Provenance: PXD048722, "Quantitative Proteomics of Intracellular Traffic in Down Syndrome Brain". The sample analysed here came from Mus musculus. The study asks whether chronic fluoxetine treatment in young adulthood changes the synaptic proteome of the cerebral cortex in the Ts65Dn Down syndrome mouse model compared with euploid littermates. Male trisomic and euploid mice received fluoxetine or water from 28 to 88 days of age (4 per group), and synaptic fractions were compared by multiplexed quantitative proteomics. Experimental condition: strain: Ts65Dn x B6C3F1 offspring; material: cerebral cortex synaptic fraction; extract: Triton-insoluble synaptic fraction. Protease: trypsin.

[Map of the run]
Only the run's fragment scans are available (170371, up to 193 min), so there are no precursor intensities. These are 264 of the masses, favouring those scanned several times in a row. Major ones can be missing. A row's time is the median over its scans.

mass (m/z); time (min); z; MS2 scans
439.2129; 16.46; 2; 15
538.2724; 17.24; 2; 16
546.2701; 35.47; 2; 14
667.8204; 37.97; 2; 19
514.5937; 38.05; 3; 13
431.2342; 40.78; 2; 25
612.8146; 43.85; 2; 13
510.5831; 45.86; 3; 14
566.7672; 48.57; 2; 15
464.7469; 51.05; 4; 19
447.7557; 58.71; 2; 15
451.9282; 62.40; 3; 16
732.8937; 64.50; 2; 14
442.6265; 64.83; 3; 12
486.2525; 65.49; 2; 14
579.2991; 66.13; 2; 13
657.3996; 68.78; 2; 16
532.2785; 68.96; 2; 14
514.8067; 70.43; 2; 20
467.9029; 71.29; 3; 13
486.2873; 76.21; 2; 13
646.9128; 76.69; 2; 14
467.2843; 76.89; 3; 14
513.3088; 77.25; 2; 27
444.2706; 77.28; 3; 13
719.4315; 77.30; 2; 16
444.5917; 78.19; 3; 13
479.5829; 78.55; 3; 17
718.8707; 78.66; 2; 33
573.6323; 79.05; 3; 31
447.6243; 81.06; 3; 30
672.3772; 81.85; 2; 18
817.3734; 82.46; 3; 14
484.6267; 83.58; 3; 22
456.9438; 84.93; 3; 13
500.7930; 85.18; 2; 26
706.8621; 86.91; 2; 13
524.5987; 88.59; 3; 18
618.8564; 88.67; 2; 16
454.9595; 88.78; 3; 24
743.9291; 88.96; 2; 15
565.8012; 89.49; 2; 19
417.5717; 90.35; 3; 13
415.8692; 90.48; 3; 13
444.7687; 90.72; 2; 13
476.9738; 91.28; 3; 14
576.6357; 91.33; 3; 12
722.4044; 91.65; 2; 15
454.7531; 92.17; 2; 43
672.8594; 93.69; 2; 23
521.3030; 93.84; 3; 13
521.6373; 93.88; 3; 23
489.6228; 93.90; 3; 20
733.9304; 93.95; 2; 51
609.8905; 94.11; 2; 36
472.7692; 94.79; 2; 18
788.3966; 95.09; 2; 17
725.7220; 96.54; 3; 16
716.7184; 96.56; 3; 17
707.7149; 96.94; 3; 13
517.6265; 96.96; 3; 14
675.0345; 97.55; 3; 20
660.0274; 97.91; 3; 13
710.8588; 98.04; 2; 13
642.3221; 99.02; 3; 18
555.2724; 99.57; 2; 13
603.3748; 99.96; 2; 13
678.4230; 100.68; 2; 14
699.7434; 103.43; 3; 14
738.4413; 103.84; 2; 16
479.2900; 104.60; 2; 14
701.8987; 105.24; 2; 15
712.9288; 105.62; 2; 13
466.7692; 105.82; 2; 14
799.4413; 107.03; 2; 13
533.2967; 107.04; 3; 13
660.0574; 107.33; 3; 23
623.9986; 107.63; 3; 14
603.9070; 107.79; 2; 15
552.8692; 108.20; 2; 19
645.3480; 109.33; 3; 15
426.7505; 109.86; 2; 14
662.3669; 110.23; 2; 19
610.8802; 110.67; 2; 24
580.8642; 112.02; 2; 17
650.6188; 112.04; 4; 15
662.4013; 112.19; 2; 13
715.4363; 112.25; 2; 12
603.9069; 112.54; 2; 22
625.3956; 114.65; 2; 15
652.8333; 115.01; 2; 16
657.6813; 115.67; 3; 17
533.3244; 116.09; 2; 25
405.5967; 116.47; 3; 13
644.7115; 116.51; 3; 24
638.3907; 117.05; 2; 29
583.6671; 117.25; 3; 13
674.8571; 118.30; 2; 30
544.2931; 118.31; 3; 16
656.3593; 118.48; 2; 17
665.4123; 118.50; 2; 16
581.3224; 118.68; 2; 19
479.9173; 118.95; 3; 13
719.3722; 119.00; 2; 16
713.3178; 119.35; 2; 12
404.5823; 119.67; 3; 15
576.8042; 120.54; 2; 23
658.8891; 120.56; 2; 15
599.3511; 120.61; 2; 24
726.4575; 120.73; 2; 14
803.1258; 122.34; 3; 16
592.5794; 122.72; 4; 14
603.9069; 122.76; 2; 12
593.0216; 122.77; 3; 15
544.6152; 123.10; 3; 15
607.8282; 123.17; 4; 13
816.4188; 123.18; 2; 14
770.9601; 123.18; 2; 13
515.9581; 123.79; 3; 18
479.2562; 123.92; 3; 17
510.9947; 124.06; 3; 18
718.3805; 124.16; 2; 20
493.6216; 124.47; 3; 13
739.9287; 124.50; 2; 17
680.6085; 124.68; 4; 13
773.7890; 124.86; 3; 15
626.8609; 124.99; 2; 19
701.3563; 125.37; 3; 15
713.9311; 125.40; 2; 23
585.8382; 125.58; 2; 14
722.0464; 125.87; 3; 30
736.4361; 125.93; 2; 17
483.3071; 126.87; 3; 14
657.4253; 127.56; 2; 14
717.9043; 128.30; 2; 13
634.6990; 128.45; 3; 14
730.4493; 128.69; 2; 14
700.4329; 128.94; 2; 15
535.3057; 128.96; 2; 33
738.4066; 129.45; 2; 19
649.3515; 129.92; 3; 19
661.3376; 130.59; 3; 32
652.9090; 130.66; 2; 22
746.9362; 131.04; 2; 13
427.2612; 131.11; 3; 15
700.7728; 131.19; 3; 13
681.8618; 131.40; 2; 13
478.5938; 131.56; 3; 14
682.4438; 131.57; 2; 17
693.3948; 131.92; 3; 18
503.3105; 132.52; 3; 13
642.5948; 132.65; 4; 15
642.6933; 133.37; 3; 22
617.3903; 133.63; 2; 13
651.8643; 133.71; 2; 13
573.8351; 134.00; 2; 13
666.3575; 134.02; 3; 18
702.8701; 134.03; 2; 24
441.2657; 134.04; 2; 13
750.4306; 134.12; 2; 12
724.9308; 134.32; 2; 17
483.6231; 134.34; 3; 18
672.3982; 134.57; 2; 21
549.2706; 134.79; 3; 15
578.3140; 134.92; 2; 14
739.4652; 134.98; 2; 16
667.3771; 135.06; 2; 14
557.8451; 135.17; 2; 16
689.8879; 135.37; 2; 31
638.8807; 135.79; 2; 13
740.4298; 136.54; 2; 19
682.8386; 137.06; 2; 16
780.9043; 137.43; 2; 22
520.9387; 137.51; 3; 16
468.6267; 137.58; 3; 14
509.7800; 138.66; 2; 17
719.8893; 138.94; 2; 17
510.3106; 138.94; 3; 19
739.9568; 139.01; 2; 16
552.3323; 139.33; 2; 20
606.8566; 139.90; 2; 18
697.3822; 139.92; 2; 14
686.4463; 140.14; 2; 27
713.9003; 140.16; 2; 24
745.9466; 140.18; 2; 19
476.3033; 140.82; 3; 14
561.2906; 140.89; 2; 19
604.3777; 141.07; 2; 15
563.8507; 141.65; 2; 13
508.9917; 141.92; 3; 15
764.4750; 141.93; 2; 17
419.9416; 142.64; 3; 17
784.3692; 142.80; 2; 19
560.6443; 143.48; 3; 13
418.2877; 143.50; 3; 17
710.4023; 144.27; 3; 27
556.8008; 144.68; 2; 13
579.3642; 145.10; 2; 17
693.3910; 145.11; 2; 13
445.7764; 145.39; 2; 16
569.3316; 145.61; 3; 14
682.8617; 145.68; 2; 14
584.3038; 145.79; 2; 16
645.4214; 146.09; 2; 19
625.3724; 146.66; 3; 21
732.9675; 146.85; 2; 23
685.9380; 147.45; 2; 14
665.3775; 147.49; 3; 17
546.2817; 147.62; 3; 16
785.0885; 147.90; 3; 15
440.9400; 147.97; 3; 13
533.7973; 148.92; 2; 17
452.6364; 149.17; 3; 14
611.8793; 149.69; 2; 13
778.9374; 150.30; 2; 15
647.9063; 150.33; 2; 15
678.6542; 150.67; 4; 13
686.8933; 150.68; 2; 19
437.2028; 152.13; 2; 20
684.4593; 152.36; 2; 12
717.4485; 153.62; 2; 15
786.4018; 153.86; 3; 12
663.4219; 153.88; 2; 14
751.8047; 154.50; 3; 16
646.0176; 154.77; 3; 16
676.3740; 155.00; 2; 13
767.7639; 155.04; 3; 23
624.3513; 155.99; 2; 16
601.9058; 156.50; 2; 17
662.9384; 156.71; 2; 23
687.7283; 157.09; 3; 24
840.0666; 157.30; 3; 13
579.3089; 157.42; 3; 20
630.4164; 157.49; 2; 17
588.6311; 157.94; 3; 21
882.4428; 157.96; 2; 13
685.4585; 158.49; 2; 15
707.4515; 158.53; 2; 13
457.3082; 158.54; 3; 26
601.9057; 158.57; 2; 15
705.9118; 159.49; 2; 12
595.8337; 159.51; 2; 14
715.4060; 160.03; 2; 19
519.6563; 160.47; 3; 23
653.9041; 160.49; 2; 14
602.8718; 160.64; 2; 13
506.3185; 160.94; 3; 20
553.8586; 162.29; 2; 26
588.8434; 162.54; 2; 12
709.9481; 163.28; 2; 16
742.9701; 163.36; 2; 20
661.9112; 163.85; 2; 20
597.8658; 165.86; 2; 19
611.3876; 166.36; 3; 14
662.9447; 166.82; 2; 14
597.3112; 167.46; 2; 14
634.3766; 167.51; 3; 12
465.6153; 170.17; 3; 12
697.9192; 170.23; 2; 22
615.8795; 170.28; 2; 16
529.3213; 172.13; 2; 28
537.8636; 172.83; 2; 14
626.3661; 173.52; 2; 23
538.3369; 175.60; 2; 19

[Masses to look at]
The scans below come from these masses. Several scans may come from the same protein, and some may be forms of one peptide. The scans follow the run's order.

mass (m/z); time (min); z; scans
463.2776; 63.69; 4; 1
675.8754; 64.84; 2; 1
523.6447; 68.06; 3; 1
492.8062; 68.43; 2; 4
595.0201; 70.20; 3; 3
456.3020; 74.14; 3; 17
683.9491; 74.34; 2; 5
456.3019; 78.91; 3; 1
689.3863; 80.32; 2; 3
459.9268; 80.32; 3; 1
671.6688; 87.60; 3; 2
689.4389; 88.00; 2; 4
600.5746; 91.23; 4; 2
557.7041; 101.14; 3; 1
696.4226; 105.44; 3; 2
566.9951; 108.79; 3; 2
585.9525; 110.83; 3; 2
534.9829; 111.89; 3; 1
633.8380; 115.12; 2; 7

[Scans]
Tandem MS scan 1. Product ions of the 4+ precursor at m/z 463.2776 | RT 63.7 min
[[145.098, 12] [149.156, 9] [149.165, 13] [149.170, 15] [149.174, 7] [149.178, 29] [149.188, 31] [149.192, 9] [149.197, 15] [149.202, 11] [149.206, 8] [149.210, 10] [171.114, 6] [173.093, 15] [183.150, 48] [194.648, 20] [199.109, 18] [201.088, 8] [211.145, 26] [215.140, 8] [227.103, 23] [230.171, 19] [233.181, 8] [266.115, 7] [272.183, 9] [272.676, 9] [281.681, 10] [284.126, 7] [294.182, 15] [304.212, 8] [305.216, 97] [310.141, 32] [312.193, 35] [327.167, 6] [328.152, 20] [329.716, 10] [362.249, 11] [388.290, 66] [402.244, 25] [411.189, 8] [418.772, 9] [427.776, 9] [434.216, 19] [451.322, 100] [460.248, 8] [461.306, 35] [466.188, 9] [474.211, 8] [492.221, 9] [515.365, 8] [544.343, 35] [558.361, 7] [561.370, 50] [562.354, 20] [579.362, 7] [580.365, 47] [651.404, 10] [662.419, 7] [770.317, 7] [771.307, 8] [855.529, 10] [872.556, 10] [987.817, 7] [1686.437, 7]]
Fragment assignments:
451.322  y1
305.216  tag ion
561.370  b2
580.365  y2
312.193  PIT internal
544.343  b2-NH3
310.141  TPE-H2O internal
328.152  TPE internal
562.354  y2-H2O
294.182  PIT-H2O internal
329.716  b3²⁺
651.404  y3
281.681  y2-H2O²⁺
855.529  b5-NH3
872.556  b5
272.676  b2-NH3²⁺
272.183  b2-H2O²⁺
427.776  b5-H2O²⁺
Leading candidate: QK(tmtpro)PITPETAEK(tmtpro)
Probability correct: 99%
Close rivals: -
Protein: Isoform 1 of Cell division control protein 42 homolog (Cdc42, P60766-1) (or a close relative)

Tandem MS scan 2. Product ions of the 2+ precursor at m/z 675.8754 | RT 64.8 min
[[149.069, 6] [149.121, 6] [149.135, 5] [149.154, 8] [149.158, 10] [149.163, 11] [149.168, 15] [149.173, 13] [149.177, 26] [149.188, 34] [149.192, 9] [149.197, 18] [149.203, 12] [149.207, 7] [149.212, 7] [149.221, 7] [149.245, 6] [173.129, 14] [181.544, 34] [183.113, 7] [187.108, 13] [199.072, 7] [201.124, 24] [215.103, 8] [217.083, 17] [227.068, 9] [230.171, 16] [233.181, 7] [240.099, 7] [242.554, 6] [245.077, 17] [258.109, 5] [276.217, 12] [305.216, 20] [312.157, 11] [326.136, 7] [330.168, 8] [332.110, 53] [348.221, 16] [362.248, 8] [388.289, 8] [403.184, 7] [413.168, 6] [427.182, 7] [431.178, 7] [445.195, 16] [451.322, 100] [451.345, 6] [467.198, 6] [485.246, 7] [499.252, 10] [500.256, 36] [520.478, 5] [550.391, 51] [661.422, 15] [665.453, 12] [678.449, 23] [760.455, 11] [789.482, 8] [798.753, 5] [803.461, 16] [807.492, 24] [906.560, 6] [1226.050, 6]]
Fragment assignments:
451.322  y1
332.110  SED internal
550.391  y2
201.124  b2
807.492  y4
678.449  y3
305.216  tag ion
445.195  b4
661.422  y3-NH3
173.129  a2
312.157  b3-H2O
330.168  b3
789.482  y4-H2O
183.113  b2-H2O
427.182  b4-H2O
431.178  SEDV internal
906.560  y5
Leading candidate: LSEDVEQVK(tmtpro)
Probability correct: 99%
Close rivals: -
Protein: Syntaxin-1B (Stx1b, P61264)

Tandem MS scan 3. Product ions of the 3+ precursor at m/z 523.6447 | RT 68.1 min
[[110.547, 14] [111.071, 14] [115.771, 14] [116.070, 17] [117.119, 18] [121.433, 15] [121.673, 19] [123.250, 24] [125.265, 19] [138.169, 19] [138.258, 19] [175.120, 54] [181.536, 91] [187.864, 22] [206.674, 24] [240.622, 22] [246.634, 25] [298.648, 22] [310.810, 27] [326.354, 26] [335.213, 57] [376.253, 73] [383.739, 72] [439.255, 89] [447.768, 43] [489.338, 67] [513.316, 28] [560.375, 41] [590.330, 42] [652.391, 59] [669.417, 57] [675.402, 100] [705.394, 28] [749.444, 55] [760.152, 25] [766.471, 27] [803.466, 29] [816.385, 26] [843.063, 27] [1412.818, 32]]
Fragment assignments:
675.402  b4
439.255  y8-NH3²⁺
376.253  b1
383.739  y7²⁺
489.338  b2
652.391  y6-NH3
335.213  y6²⁺
669.417  y6
749.444  y7-NH3
175.120  y1
447.768  y8²⁺
560.375  b3
803.466  b5
766.471  y7
Leading candidate: (tmtpro)-ALADQPPGALRR
Probability correct: 99%
Close rivals: -
Protein: Ncbp2 antisense 2 (head to head) (Ncbp2as2, A0A0J9YTR2)

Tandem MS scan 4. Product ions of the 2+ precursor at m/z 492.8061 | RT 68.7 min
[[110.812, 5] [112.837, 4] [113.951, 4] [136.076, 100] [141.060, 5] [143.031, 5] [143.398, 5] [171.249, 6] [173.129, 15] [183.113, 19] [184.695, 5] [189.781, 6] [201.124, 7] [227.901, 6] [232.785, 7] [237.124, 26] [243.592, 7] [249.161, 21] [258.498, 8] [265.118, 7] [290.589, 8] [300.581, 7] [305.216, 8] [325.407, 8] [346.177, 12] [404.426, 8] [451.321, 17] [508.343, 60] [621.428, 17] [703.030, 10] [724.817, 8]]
Fragment assignments: no ion series assigned
Leading candidate: unidentified

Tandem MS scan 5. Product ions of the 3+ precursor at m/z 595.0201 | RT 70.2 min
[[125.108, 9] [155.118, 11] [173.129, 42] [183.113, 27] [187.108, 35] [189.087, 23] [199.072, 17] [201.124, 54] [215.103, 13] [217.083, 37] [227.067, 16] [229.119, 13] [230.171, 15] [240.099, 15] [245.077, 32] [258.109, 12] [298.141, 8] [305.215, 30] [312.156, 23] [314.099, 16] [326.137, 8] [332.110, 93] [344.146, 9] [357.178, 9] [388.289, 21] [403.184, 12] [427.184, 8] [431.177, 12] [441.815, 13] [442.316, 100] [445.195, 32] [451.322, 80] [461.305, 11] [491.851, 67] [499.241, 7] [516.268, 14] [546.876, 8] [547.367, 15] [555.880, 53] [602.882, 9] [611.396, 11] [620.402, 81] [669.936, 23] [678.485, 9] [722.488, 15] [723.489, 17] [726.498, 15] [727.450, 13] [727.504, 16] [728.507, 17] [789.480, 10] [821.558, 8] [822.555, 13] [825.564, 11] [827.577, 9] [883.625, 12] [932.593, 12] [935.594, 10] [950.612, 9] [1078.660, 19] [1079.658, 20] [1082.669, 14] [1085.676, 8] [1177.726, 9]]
Compared with scan 2, the neutral mass is about 432.30 Da heavier. Shared peaks include scan 2's b2, b4 and y1.
Fragment assignments:
442.316  y2²⁺
332.110  SED internal
620.402  y5²⁺
451.322  y1
491.851  y3²⁺
201.124  b2
555.880  y4²⁺
173.129  a2
217.083  SE internal
187.108  DV-CO internal
245.077  ED internal
445.195  b4
305.215  tag ion
183.113  b2-H2O
669.936  y6²⁺
312.156  b3-H2O
189.087  SE-CO internal
199.072  SE-H2O internal
314.099  SED-H2O internal
227.067  ED-H2O internal
547.367  y4-NH3²⁺
240.099  EQ-H2O internal
229.119  VE internal
727.450  y7²⁺
215.103  DV internal
431.177  SEDV internal
883.625  y2
258.109  EQ internal
611.396  y5-H2O²⁺
789.480  EQVK(tmtpro) internal
344.146  EDV internal
357.178  VEQ internal
427.184  b4-H2O
326.137  EDV-H2O internal
Leading candidate: LSEDVEQVK(tmtpro)K(tmtpro)
Probability correct: 99%
Close rivals: -
Protein: Syntaxin-1B (Stx1b, P61264)

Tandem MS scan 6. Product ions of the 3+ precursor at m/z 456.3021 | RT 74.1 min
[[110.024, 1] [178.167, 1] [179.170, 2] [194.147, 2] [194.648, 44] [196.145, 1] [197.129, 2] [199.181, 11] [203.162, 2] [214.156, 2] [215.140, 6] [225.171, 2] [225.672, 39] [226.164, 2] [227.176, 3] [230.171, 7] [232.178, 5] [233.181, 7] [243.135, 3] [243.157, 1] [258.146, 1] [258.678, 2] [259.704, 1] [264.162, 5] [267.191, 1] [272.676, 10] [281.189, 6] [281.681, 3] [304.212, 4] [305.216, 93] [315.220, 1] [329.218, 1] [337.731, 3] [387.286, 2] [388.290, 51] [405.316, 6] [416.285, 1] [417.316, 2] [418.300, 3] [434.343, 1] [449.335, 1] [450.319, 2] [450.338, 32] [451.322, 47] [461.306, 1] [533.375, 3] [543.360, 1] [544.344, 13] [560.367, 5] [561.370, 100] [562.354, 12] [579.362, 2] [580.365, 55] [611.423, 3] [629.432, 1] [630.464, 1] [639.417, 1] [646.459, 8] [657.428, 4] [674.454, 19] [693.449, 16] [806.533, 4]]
Fragment assignments:
561.370  b3
305.216  tag ion
580.365  y2
451.322  y1
674.454  b4
693.449  y3
544.344  b3-NH3
562.354  y2-H2O
199.181  LL-CO internal
272.676  b3-NH3²⁺
646.459  a4
281.189  b3²⁺
405.316  a1
215.140  LE-CO internal
657.428  b4-NH3
806.533  y4
243.135  LE internal
533.375  a3
337.731  b4²⁺
227.176  LL internal
281.681  y2-H2O²⁺
226.164  y1²⁺
543.360  b3-H2O
329.218  b4-NH3²⁺
Leading candidate: (tmtpro)-KAGLLEK(tmtpro)
Probability correct: 45%
Close rivals: K(tmtpro)AGLLEK(tmtpro) (confidence 10%); none of these (confidence 45%)
The fragments leave the site open.
Protein: Arginase-1 (Arg1, Q61176), if the peptide is right

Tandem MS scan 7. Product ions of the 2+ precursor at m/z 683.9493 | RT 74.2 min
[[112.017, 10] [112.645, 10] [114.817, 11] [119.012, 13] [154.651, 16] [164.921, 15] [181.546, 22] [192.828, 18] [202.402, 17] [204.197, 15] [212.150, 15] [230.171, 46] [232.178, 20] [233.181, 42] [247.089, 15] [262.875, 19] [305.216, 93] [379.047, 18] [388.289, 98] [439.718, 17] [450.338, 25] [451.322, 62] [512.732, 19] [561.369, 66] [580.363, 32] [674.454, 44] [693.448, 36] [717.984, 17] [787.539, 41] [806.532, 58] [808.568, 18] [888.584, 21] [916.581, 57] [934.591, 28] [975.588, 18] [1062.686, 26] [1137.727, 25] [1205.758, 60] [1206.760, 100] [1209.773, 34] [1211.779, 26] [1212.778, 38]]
Fragment assignments:
305.216  tag ion
561.369  b3
451.322  y1
806.532  y4
916.581  b6
674.454  b4
787.539  b5
693.448  y3
580.363  y2
934.591  y6
888.584  a6
Leading candidate: K(tmtpro)AGLLEK(tmtpro)
Probability correct: 40%
Close rivals: (tmtpro)-KAGLLEK(tmtpro) (confidence 15%); none of these (confidence 45%)
The fragments leave the site open.
Protein: Arginase-1 (Arg1, Q61176), if the peptide is right

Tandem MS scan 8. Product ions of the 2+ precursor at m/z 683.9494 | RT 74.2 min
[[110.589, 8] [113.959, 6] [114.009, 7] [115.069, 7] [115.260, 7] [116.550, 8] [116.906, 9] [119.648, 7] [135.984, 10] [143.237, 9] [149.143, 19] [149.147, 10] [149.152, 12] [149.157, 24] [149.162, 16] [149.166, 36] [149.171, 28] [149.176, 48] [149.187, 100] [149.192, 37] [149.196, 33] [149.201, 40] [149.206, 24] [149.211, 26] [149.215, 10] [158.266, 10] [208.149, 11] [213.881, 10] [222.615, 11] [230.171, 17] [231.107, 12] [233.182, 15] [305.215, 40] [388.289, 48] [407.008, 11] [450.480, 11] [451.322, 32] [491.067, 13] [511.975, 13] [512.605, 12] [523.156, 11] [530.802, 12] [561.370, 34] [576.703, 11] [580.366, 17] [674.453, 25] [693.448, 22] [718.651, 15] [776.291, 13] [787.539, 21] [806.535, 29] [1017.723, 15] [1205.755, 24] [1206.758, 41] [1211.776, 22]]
Fragment assignments:
305.215  tag ion
561.370  b3
451.322  y1
806.535  y4
674.453  b4
693.448  y3
787.539  b5
580.366  y2
Leading candidate: K(tmtpro)AGLLEK(tmtpro)
Probability correct: 20%
Close rivals: (tmtpro)-KAGLLEK(tmtpro) (confidence 10%); none of these (confidence 70%)
The fragments leave the site open.
Protein: Arginase-1 (Arg1, Q61176), if the peptide is right

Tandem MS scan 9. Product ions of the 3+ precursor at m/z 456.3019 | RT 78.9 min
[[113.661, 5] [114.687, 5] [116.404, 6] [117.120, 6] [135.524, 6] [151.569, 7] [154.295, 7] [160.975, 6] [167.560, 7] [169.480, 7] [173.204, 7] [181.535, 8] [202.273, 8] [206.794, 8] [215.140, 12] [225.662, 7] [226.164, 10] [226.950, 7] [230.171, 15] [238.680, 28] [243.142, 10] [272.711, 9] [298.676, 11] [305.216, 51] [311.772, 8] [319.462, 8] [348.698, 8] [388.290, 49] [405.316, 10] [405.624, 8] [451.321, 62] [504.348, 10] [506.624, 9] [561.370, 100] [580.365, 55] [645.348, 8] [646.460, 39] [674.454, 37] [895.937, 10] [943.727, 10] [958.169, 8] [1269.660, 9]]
Fragment assignments:
561.370  b3
451.321  y1
580.365  y2
305.216  tag ion
646.460  a4
674.454  b4
226.164  y1²⁺
504.348  b2
405.316  a1
Leading candidate: K(tmtpro)AGLLEK(tmtpro)
Probability correct: 65%
Close rivals: none of these (confidence 35%)
Protein: Arginase-1 (Arg1, Q61176), if the peptide is right

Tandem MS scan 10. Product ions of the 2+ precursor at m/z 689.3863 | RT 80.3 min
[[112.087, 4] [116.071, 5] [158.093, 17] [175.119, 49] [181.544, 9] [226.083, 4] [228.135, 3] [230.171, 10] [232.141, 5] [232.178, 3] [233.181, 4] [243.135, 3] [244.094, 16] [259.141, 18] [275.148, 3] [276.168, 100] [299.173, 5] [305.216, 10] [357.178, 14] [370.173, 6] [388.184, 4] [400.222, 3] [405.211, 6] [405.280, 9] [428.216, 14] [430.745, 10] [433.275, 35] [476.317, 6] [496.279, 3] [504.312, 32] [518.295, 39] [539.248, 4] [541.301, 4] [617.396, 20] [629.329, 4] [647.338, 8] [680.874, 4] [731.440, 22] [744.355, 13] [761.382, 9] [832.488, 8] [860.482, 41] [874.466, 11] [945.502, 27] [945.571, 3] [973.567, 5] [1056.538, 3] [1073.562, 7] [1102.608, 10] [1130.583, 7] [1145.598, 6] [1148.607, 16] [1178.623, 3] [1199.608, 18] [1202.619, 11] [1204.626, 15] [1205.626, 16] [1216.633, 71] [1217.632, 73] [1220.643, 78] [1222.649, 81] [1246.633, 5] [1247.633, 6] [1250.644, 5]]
Fragment assignments:
276.168  y2
175.119  y1
860.482  b5
518.295  y4
433.275  b1
504.312  b2
945.502  y8
731.440  b4
617.396  b3
259.141  y2-NH3
158.093  y1-NH3
244.094  NE internal
357.178  LNE internal
428.216  ALNE internal
744.355  y6-NH3
874.466  y7
305.216  tag ion
1102.608  b7
405.280  a1
761.382  y6
832.488  a5
647.338  y5
405.211  y3
476.317  a2
973.567  b6
299.173  ALN internal
112.087  immonium R-NH3
388.184  y3-NH3
680.874  prec-NH3²⁺
226.083  NE-H2O internal
629.329  y5-H2O
228.135  LN internal
243.135  EI internal
945.571  a6
Leading candidate: (tmtpro)-QALNEIETR
Probability correct: 99%
Close rivals: -
Protein: Syntaxin-1B (Stx1b, P61264)

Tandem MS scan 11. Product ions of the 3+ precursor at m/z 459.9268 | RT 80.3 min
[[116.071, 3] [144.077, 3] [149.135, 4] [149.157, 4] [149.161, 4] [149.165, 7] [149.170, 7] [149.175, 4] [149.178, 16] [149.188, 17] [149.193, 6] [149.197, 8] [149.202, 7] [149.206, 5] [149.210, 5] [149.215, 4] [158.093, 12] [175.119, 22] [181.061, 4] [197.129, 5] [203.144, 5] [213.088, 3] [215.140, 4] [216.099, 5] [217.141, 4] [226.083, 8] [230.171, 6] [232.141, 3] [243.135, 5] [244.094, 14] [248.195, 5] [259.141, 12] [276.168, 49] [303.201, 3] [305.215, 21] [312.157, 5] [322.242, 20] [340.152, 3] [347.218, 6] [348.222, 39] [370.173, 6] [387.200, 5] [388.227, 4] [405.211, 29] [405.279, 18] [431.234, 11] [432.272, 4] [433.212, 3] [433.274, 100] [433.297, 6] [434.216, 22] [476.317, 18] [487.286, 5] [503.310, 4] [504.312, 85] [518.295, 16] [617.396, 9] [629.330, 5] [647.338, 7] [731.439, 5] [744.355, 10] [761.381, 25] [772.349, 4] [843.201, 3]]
Same neutral mass as scan 10, at another charge and at about the same time. Shared peaks include scan 10's b3, b4, y1, y2, y3, y4, y5 and y6.
Fragment assignments:
433.274  b1
504.312  b2
276.168  y2
405.211  y3
761.381  y6
175.119  y1
305.215  tag ion
405.279  a1
476.317  a2
518.295  y4
244.094  NE internal
158.093  y1-NH3
259.141  y2-NH3
744.355  y6-NH3
617.396  b3
226.083  NE-H2O internal
647.338  y5
629.330  y5-H2O
243.135  EI internal
216.099  NE-CO internal
387.200  y3-H2O
487.286  b2-NH3
731.439  b4
215.140  EI-CO internal
Leading candidate: (tmtpro)-QALNEIETR
Probability correct: 99%
Close rivals: -
Protein: Syntaxin-1B (Stx1b, P61264)

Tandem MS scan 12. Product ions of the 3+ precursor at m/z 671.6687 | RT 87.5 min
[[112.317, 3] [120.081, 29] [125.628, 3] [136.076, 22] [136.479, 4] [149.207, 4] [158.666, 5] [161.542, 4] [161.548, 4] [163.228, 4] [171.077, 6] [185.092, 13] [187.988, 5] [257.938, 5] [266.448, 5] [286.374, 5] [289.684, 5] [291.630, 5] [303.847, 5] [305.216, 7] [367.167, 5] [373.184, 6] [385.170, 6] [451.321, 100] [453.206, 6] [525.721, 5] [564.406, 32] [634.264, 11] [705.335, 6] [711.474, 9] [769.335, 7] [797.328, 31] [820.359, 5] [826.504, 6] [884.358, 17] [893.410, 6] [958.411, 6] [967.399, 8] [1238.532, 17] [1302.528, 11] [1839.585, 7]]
Fragment assignments:
451.321  y1
564.406  y2
797.328  b7
120.081  immonium F
136.076  immonium Y
884.358  b8
1238.532  b12-CH4SO
1302.528  b12
634.264  b6
711.474  y3
967.399  b9-H2O
305.216  tag ion
769.335  a7
373.184  b3
826.504  y4
820.359  b8-CH4SO
Leading candidate: TRDM(ox)GGYSTTTDFIK(tmtpro)
Probability correct: 99%
Close rivals: -
Protein: Isocitrate dehydrogenase [NAD] subunit, mitochondrial (Idh3b, Q91VA7)

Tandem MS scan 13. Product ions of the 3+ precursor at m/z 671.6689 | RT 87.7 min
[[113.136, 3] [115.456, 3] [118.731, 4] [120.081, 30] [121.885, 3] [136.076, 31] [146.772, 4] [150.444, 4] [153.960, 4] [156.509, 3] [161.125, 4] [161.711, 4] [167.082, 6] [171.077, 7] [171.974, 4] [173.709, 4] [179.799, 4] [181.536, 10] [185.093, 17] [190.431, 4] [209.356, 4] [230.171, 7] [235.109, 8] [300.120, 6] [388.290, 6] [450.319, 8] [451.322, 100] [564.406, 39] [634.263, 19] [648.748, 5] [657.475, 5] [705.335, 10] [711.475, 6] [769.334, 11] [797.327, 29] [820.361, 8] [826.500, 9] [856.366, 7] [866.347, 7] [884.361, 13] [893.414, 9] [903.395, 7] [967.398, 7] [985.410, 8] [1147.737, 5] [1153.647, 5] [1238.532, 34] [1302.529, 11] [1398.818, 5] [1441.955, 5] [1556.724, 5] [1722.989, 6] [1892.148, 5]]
Same precursor as scan 12 and at about the same time. The peaks in common include that scan's b6, b7, b8, b12, y1, y2, y3 and y4.
Fragment assignments:
451.322  y1
564.406  y2
1238.532  b12-CH4SO
136.076  immonium Y
120.081  immonium F
797.327  b7
634.263  b6
884.361  b8
769.334  a7
1302.529  b12
826.500  y4
985.410  b9
820.361  b8-CH4SO
866.347  b8-H2O
856.366  a8
967.398  b9-H2O
711.475  y3
Leading candidate: TRDM(ox)GGYSTTTDFIK(tmtpro)
Probability correct: 99%
Close rivals: -
Protein: Isocitrate dehydrogenase [NAD] subunit, mitochondrial (Idh3b, Q91VA7)

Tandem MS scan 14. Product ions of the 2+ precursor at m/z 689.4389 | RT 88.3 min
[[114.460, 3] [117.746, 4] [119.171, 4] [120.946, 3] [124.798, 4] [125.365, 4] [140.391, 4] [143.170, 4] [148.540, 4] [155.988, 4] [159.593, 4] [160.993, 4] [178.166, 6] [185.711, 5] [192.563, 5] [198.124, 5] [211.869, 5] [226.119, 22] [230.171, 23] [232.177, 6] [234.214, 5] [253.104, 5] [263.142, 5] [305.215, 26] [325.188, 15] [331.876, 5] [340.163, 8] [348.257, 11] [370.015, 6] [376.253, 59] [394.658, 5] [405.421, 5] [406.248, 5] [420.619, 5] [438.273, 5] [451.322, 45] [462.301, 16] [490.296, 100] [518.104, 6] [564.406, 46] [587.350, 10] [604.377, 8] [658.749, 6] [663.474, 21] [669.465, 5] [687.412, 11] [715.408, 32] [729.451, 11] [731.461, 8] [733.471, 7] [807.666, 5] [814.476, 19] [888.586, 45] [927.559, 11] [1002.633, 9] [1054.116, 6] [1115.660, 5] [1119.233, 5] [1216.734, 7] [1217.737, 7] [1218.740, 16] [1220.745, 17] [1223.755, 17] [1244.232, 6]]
Fragment assignments:
490.296  b2
376.253  b1
564.406  y2
888.586  y5
451.322  y1
715.408  b4
305.215  tag ion
226.119  PQ internal
663.474  y3
814.476  b5
462.301  a2
325.188  PQV internal
348.257  a1
687.412  a4
927.559  b6
587.350  b3
1002.633  y6
340.163  NPQ internal
438.273  PQVL internal
198.124  PQ-CO internal
Leading candidate: (tmtpro)-ANPQVLK(tmtpro)
Probability correct: 99%
Close rivals: -
Protein: Isoform 1 of Serine/threonine-protein phosphatase 2A 56 kDa regulatory subunit gamma isoform (Ppp2r5c, Q60996-2)

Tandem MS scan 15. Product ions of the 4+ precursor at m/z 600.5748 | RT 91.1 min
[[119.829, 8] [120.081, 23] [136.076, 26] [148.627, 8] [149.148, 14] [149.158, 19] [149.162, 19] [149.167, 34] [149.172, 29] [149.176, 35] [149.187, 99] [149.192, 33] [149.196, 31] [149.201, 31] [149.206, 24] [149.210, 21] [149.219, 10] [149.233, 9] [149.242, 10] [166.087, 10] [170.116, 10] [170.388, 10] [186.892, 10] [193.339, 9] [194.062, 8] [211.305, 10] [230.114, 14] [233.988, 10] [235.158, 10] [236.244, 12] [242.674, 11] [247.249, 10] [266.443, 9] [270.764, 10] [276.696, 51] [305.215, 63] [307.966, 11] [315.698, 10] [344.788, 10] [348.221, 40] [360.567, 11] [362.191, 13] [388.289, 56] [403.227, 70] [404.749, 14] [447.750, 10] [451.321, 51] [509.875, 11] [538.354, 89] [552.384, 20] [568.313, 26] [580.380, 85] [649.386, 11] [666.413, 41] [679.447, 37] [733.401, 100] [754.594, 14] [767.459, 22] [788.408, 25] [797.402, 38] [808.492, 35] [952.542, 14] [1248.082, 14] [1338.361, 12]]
Fragment assignments:
538.354  y2
580.380  b2
305.215  tag ion
451.321  y1
666.413  y3
679.447  b3
808.492  b4
136.076  immonium Y
120.081  immonium F
767.459  y4
552.384  a2
404.749  b4²⁺
952.542  y6
649.386  y3-NH3
Leading candidate: K(tmtpro)FVEVM(ox)TEYNATQSK(tmtpro)
Probability correct: 95%
Close rivals: -
Protein: Syntaxin-1B (Stx1b, P61264)

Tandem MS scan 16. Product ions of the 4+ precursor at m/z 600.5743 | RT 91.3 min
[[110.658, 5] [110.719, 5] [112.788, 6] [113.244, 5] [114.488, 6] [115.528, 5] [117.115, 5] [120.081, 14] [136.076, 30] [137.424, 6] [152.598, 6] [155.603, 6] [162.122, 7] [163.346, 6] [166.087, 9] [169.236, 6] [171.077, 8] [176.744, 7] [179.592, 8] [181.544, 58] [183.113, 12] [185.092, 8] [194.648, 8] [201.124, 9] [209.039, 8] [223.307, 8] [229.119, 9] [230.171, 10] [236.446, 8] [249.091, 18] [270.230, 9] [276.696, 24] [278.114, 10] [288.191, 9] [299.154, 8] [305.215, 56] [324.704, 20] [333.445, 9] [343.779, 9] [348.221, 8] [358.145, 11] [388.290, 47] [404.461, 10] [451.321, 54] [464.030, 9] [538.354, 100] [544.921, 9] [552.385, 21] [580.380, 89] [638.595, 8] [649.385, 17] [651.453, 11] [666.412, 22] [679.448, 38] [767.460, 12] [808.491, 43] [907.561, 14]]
The same precursor as scan 15 and at about the same time. The peaks in common include that scan's b2, b3, b4, y1, y2, y3 and y4.
Fragment assignments:
538.354  y2
580.380  b2
305.215  tag ion
451.321  y1
808.491  b4
679.448  b3
136.076  immonium Y
666.412  y3
552.385  a2
324.704  y3-H2O²⁺
249.091  M(ox)T internal
649.385  y3-NH3
120.081  immonium F
907.561  b5
767.460  y4
651.453  a3
278.114  YN internal
201.124  VE-CO internal
229.119  VE internal
Leading candidate: K(tmtpro)FVEVM(ox)TEYNATQSK(tmtpro)
Probability correct: 98%
Close rivals: -
Protein: Syntaxin-1B (Stx1b, P61264)

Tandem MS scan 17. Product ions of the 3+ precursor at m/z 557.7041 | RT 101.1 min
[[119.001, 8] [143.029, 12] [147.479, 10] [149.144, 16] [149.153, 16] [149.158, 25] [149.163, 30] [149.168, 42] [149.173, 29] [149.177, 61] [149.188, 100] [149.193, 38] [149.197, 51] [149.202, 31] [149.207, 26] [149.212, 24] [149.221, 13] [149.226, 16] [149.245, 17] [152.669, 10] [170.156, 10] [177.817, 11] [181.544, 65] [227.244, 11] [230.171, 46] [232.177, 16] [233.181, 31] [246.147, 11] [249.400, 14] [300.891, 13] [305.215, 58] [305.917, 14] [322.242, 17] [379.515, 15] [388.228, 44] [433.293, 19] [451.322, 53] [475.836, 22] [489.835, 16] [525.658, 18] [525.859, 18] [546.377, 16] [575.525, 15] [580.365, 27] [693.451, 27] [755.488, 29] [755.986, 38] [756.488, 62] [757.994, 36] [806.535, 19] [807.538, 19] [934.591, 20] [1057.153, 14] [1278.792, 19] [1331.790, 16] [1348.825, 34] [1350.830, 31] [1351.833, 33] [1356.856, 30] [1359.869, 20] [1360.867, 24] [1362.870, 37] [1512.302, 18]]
Fragment assignments:
305.215  tag ion
451.322  y1
580.365  y2
693.451  y3
934.591  y6
433.293  b3²⁺
807.538  y4 isotope
806.535  y4
489.835  b4²⁺
546.377  b5²⁺
Leading candidate: (tmtpro)-K(tmtpro)AGLLEK(tmtpro)
Probability correct: 90%
Close rivals: -
Protein: Arginase-1 (Arg1, Q61176)

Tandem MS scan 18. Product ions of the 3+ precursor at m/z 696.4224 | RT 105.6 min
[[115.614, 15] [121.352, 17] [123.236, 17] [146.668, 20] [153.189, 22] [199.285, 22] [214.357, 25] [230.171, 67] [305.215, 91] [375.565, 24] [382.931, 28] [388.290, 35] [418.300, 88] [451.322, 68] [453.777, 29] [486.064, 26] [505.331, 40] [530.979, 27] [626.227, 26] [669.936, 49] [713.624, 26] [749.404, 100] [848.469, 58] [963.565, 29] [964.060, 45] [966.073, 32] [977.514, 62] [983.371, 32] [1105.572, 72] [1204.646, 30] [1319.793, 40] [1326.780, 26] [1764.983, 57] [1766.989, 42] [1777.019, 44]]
Compared with scan 5, the neutral mass is about 304.21 Da heavier. Recurring here: scan 5's y1 and y6²⁺. Moved by the same mass: scan 5's b2 to 505.331, b4 to 749.404.
Fragment assignments:
749.404  b4
305.215  tag ion
418.300  b1
1105.572  b7
451.322  y1
977.514  b6
848.469  b5
669.936  y6²⁺
505.331  b2
1204.646  b8
Leading candidate: (tmtpro)-LSEDVEQVK(tmtpro)K(tmtpro)
Probability correct: 99%
Close rivals: -
Protein: Syntaxin-1B (Stx1b, P61264)

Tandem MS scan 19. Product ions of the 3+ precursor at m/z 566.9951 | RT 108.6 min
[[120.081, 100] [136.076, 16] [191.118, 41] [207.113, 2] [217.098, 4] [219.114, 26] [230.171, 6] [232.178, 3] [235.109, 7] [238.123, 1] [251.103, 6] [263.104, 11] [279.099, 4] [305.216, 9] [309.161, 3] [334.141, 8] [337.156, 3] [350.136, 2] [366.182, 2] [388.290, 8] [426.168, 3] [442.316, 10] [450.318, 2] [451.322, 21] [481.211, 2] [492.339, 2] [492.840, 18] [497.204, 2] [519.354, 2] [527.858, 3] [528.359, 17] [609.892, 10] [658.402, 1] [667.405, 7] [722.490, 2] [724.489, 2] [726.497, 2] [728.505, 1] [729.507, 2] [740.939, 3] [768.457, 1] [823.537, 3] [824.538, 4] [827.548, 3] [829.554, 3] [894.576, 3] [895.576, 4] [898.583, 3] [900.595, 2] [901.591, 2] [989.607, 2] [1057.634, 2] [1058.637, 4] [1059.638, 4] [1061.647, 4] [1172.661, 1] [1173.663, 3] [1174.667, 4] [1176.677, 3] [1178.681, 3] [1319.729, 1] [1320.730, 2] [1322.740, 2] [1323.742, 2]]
Fragment assignments:
120.081  immonium F
191.118  a2
219.114  b2
451.322  y1
492.840  y3²⁺
528.359  y4²⁺
136.076  immonium Y
263.104  FD internal
609.892  y5²⁺
442.316  y2²⁺
305.216  tag ion
334.141  AFD internal
235.109  YA internal
667.405  y6²⁺
251.103  DY-CO internal
279.099  DY internal
740.939  y7²⁺
426.168  FDY internal
350.136  DYA internal
207.113  YA-CO internal
481.211  b4
497.204  AFDY internal
366.182  b3
519.354  y4-H2O²⁺
658.402  y6-H2O²⁺
768.457  YATK(tmtpro) internal
Leading candidate: FAFDYATK(tmtpro)K(tmtpro)
Probability correct: 99%
Close rivals: -
Protein: Isocitrate dehydrogenase [NAD] subunit, mitochondrial (Idh3b, Q91VA7)

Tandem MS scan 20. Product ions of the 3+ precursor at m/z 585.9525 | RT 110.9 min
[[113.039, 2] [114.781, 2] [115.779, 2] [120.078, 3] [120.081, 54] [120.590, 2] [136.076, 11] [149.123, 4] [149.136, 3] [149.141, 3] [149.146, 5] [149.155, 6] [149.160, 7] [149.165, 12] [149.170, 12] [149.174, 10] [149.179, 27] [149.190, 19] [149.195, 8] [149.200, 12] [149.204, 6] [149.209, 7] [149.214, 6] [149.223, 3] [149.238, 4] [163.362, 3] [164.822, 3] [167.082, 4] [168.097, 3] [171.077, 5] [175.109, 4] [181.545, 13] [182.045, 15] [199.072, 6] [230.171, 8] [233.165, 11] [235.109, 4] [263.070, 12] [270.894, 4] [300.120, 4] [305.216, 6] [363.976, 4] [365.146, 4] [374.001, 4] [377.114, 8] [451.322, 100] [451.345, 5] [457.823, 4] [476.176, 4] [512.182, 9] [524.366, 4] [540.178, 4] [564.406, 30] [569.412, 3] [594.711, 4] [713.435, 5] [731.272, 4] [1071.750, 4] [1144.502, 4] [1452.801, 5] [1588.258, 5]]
Compared with scan 12, the neutral mass is about 257.15 Da lighter. Recurring here: scan 12's y1 and y2. Moved by the same mass: that scan's b6 to 377.114 (b4 here), b7 to 540.178 (b5 here).
Fragment assignments:
451.322  y1
120.081  immonium F
564.406  y2
263.070  b2
136.076  immonium Y
512.182  a5
377.114  b4
199.072  b2-CH4SO
305.216  tag ion
540.178  b5
476.176  b5-CH4SO
365.146  GGYS internal
Leading candidate: DM(ox)GGYSTTTDFIK(tmtpro)
Probability correct: 75%
Close rivals: none of these (confidence 25%)
Protein: Isocitrate dehydrogenase [NAD] subunit, mitochondrial (Idh3b, Q91VA7), if the peptide is right

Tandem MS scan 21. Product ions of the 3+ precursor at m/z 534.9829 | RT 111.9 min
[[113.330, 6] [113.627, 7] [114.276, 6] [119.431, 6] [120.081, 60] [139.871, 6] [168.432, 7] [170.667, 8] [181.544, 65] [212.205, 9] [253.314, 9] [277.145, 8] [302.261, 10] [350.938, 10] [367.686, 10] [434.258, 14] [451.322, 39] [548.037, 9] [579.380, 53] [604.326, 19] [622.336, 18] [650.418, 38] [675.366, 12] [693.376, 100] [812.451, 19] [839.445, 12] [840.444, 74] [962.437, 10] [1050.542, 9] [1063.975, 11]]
Fragment assignments:
693.376  b4
840.444  b5
120.081  immonium F
579.380  y3
451.322  y1
650.418  y4
604.326  b3-H2O
812.451  a5
622.336  b3
434.258  b1
675.366  b4-H2O
Leading candidate: (tmtpro)-ETSAFIAGAK(tmtpro)
Probability correct: 99%
Close rivals: -
Protein: Activating signal cointegrator 1 complex subunit 3 (Ascc3, E9PZJ8)

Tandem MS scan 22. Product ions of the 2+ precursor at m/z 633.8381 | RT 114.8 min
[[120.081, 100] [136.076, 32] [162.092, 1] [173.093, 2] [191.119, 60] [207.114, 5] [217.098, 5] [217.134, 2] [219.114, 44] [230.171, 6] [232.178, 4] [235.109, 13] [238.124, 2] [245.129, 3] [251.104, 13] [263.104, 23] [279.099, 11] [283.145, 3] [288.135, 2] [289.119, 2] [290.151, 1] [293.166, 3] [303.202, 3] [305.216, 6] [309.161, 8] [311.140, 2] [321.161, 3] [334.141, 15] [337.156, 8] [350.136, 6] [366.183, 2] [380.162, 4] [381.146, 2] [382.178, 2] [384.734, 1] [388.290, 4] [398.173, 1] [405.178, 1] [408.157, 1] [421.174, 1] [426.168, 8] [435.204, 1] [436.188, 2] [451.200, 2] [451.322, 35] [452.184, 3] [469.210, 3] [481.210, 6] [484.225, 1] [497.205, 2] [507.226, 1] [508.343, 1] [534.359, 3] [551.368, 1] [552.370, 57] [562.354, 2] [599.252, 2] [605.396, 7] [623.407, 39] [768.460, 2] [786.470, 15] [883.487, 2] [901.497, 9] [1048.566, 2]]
Against scan 19, this peptide measures about 432.30 Da lighter. The peaks in common include that scan's b2, b3, b4 and y1.
Fragment assignments:
120.081  immonium F
191.119  a2
552.370  y2
219.114  b2
623.407  y3
451.322  y1
136.076  immonium Y
263.104  FD internal
786.470  y4
334.141  AFD internal
235.109  YA internal
251.104  DY-CO internal
279.099  DY internal
901.497  y5
426.168  FDY internal
605.396  y3-H2O
305.216  tag ion
481.210  b4
350.136  DYA internal
207.114  YA-CO internal
534.359  y2-H2O
366.183  b3
497.205  AFDY internal
768.460  y4-H2O
173.093  AT internal
883.487  y5-H2O
1048.566  y6
384.734  y4-H2O²⁺
Leading candidate: FAFDYATK(tmtpro)
Probability correct: 99%
Close rivals: -
Protein: Isocitrate dehydrogenase [NAD] subunit, mitochondrial (Idh3b, Q91VA7)

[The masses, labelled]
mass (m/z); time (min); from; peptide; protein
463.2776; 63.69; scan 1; QK(tmtpro)PITPETAEK(tmtpro); Cdc42 (or a close relative)
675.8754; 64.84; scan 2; LSEDVEQVK(tmtpro); Stx1b
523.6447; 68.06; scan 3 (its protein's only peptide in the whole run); (tmtpro)-ALADQPPGALRR; Ncbp2as2 (rests on one peptide)
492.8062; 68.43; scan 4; unknown; -
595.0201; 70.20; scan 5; LSEDVEQVK(tmtpro)K(tmtpro); Stx1b
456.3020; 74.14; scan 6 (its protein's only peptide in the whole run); (tmtpro)-KAGLLEK(tmtpro) (only a guess); Arg1, if the peptide is right (rests on one peptide)
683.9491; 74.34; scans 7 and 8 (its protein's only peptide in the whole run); K(tmtpro)AGLLEK(tmtpro) (only a guess); Arg1, if the peptide is right (rests on one peptide)
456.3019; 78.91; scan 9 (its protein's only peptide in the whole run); K(tmtpro)AGLLEK(tmtpro) (uncertain); Arg1, if the peptide is right (rests on one peptide)
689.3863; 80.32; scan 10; (tmtpro)-QALNEIETR; Stx1b
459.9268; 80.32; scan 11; (tmtpro)-QALNEIETR; Stx1b
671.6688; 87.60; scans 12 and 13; TRDM(ox)GGYSTTTDFIK(tmtpro); Idh3b
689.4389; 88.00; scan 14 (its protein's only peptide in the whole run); (tmtpro)-ANPQVLK(tmtpro); Ppp2r5c (rests on one peptide)
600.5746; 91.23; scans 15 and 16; K(tmtpro)FVEVM(ox)TEYNATQSK(tmtpro); Stx1b
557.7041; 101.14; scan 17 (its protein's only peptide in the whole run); (tmtpro)-K(tmtpro)AGLLEK(tmtpro); Arg1 (rests on one peptide)
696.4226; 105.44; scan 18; (tmtpro)-LSEDVEQVK(tmtpro)K(tmtpro); Stx1b
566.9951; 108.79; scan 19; FAFDYATK(tmtpro)K(tmtpro); Idh3b
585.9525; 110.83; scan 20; DM(ox)GGYSTTTDFIK(tmtpro) (uncertain); Idh3b, if the peptide is right
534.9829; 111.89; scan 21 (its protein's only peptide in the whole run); (tmtpro)-ETSAFIAGAK(tmtpro); Ascc3 (rests on one peptide)
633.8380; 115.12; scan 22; FAFDYATK(tmtpro); Idh3b

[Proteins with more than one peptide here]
- Scans 2, 5, 10, 11, 15, 16 and 18: 4 peptides of Syntaxin-1B (Stx1b, P61264). These scans cover residues 46-55, 125-139 and 189-197 of its 288 residues.
- Scans 12, 13, 19 and 22: 3 peptides of Isocitrate dehydrogenase [NAD] subunit, mitochondrial (Idh3b, Q91VA7). These scans cover residues 199-207 and 359-373 of its 384 residues. Scan 20 may belong here too.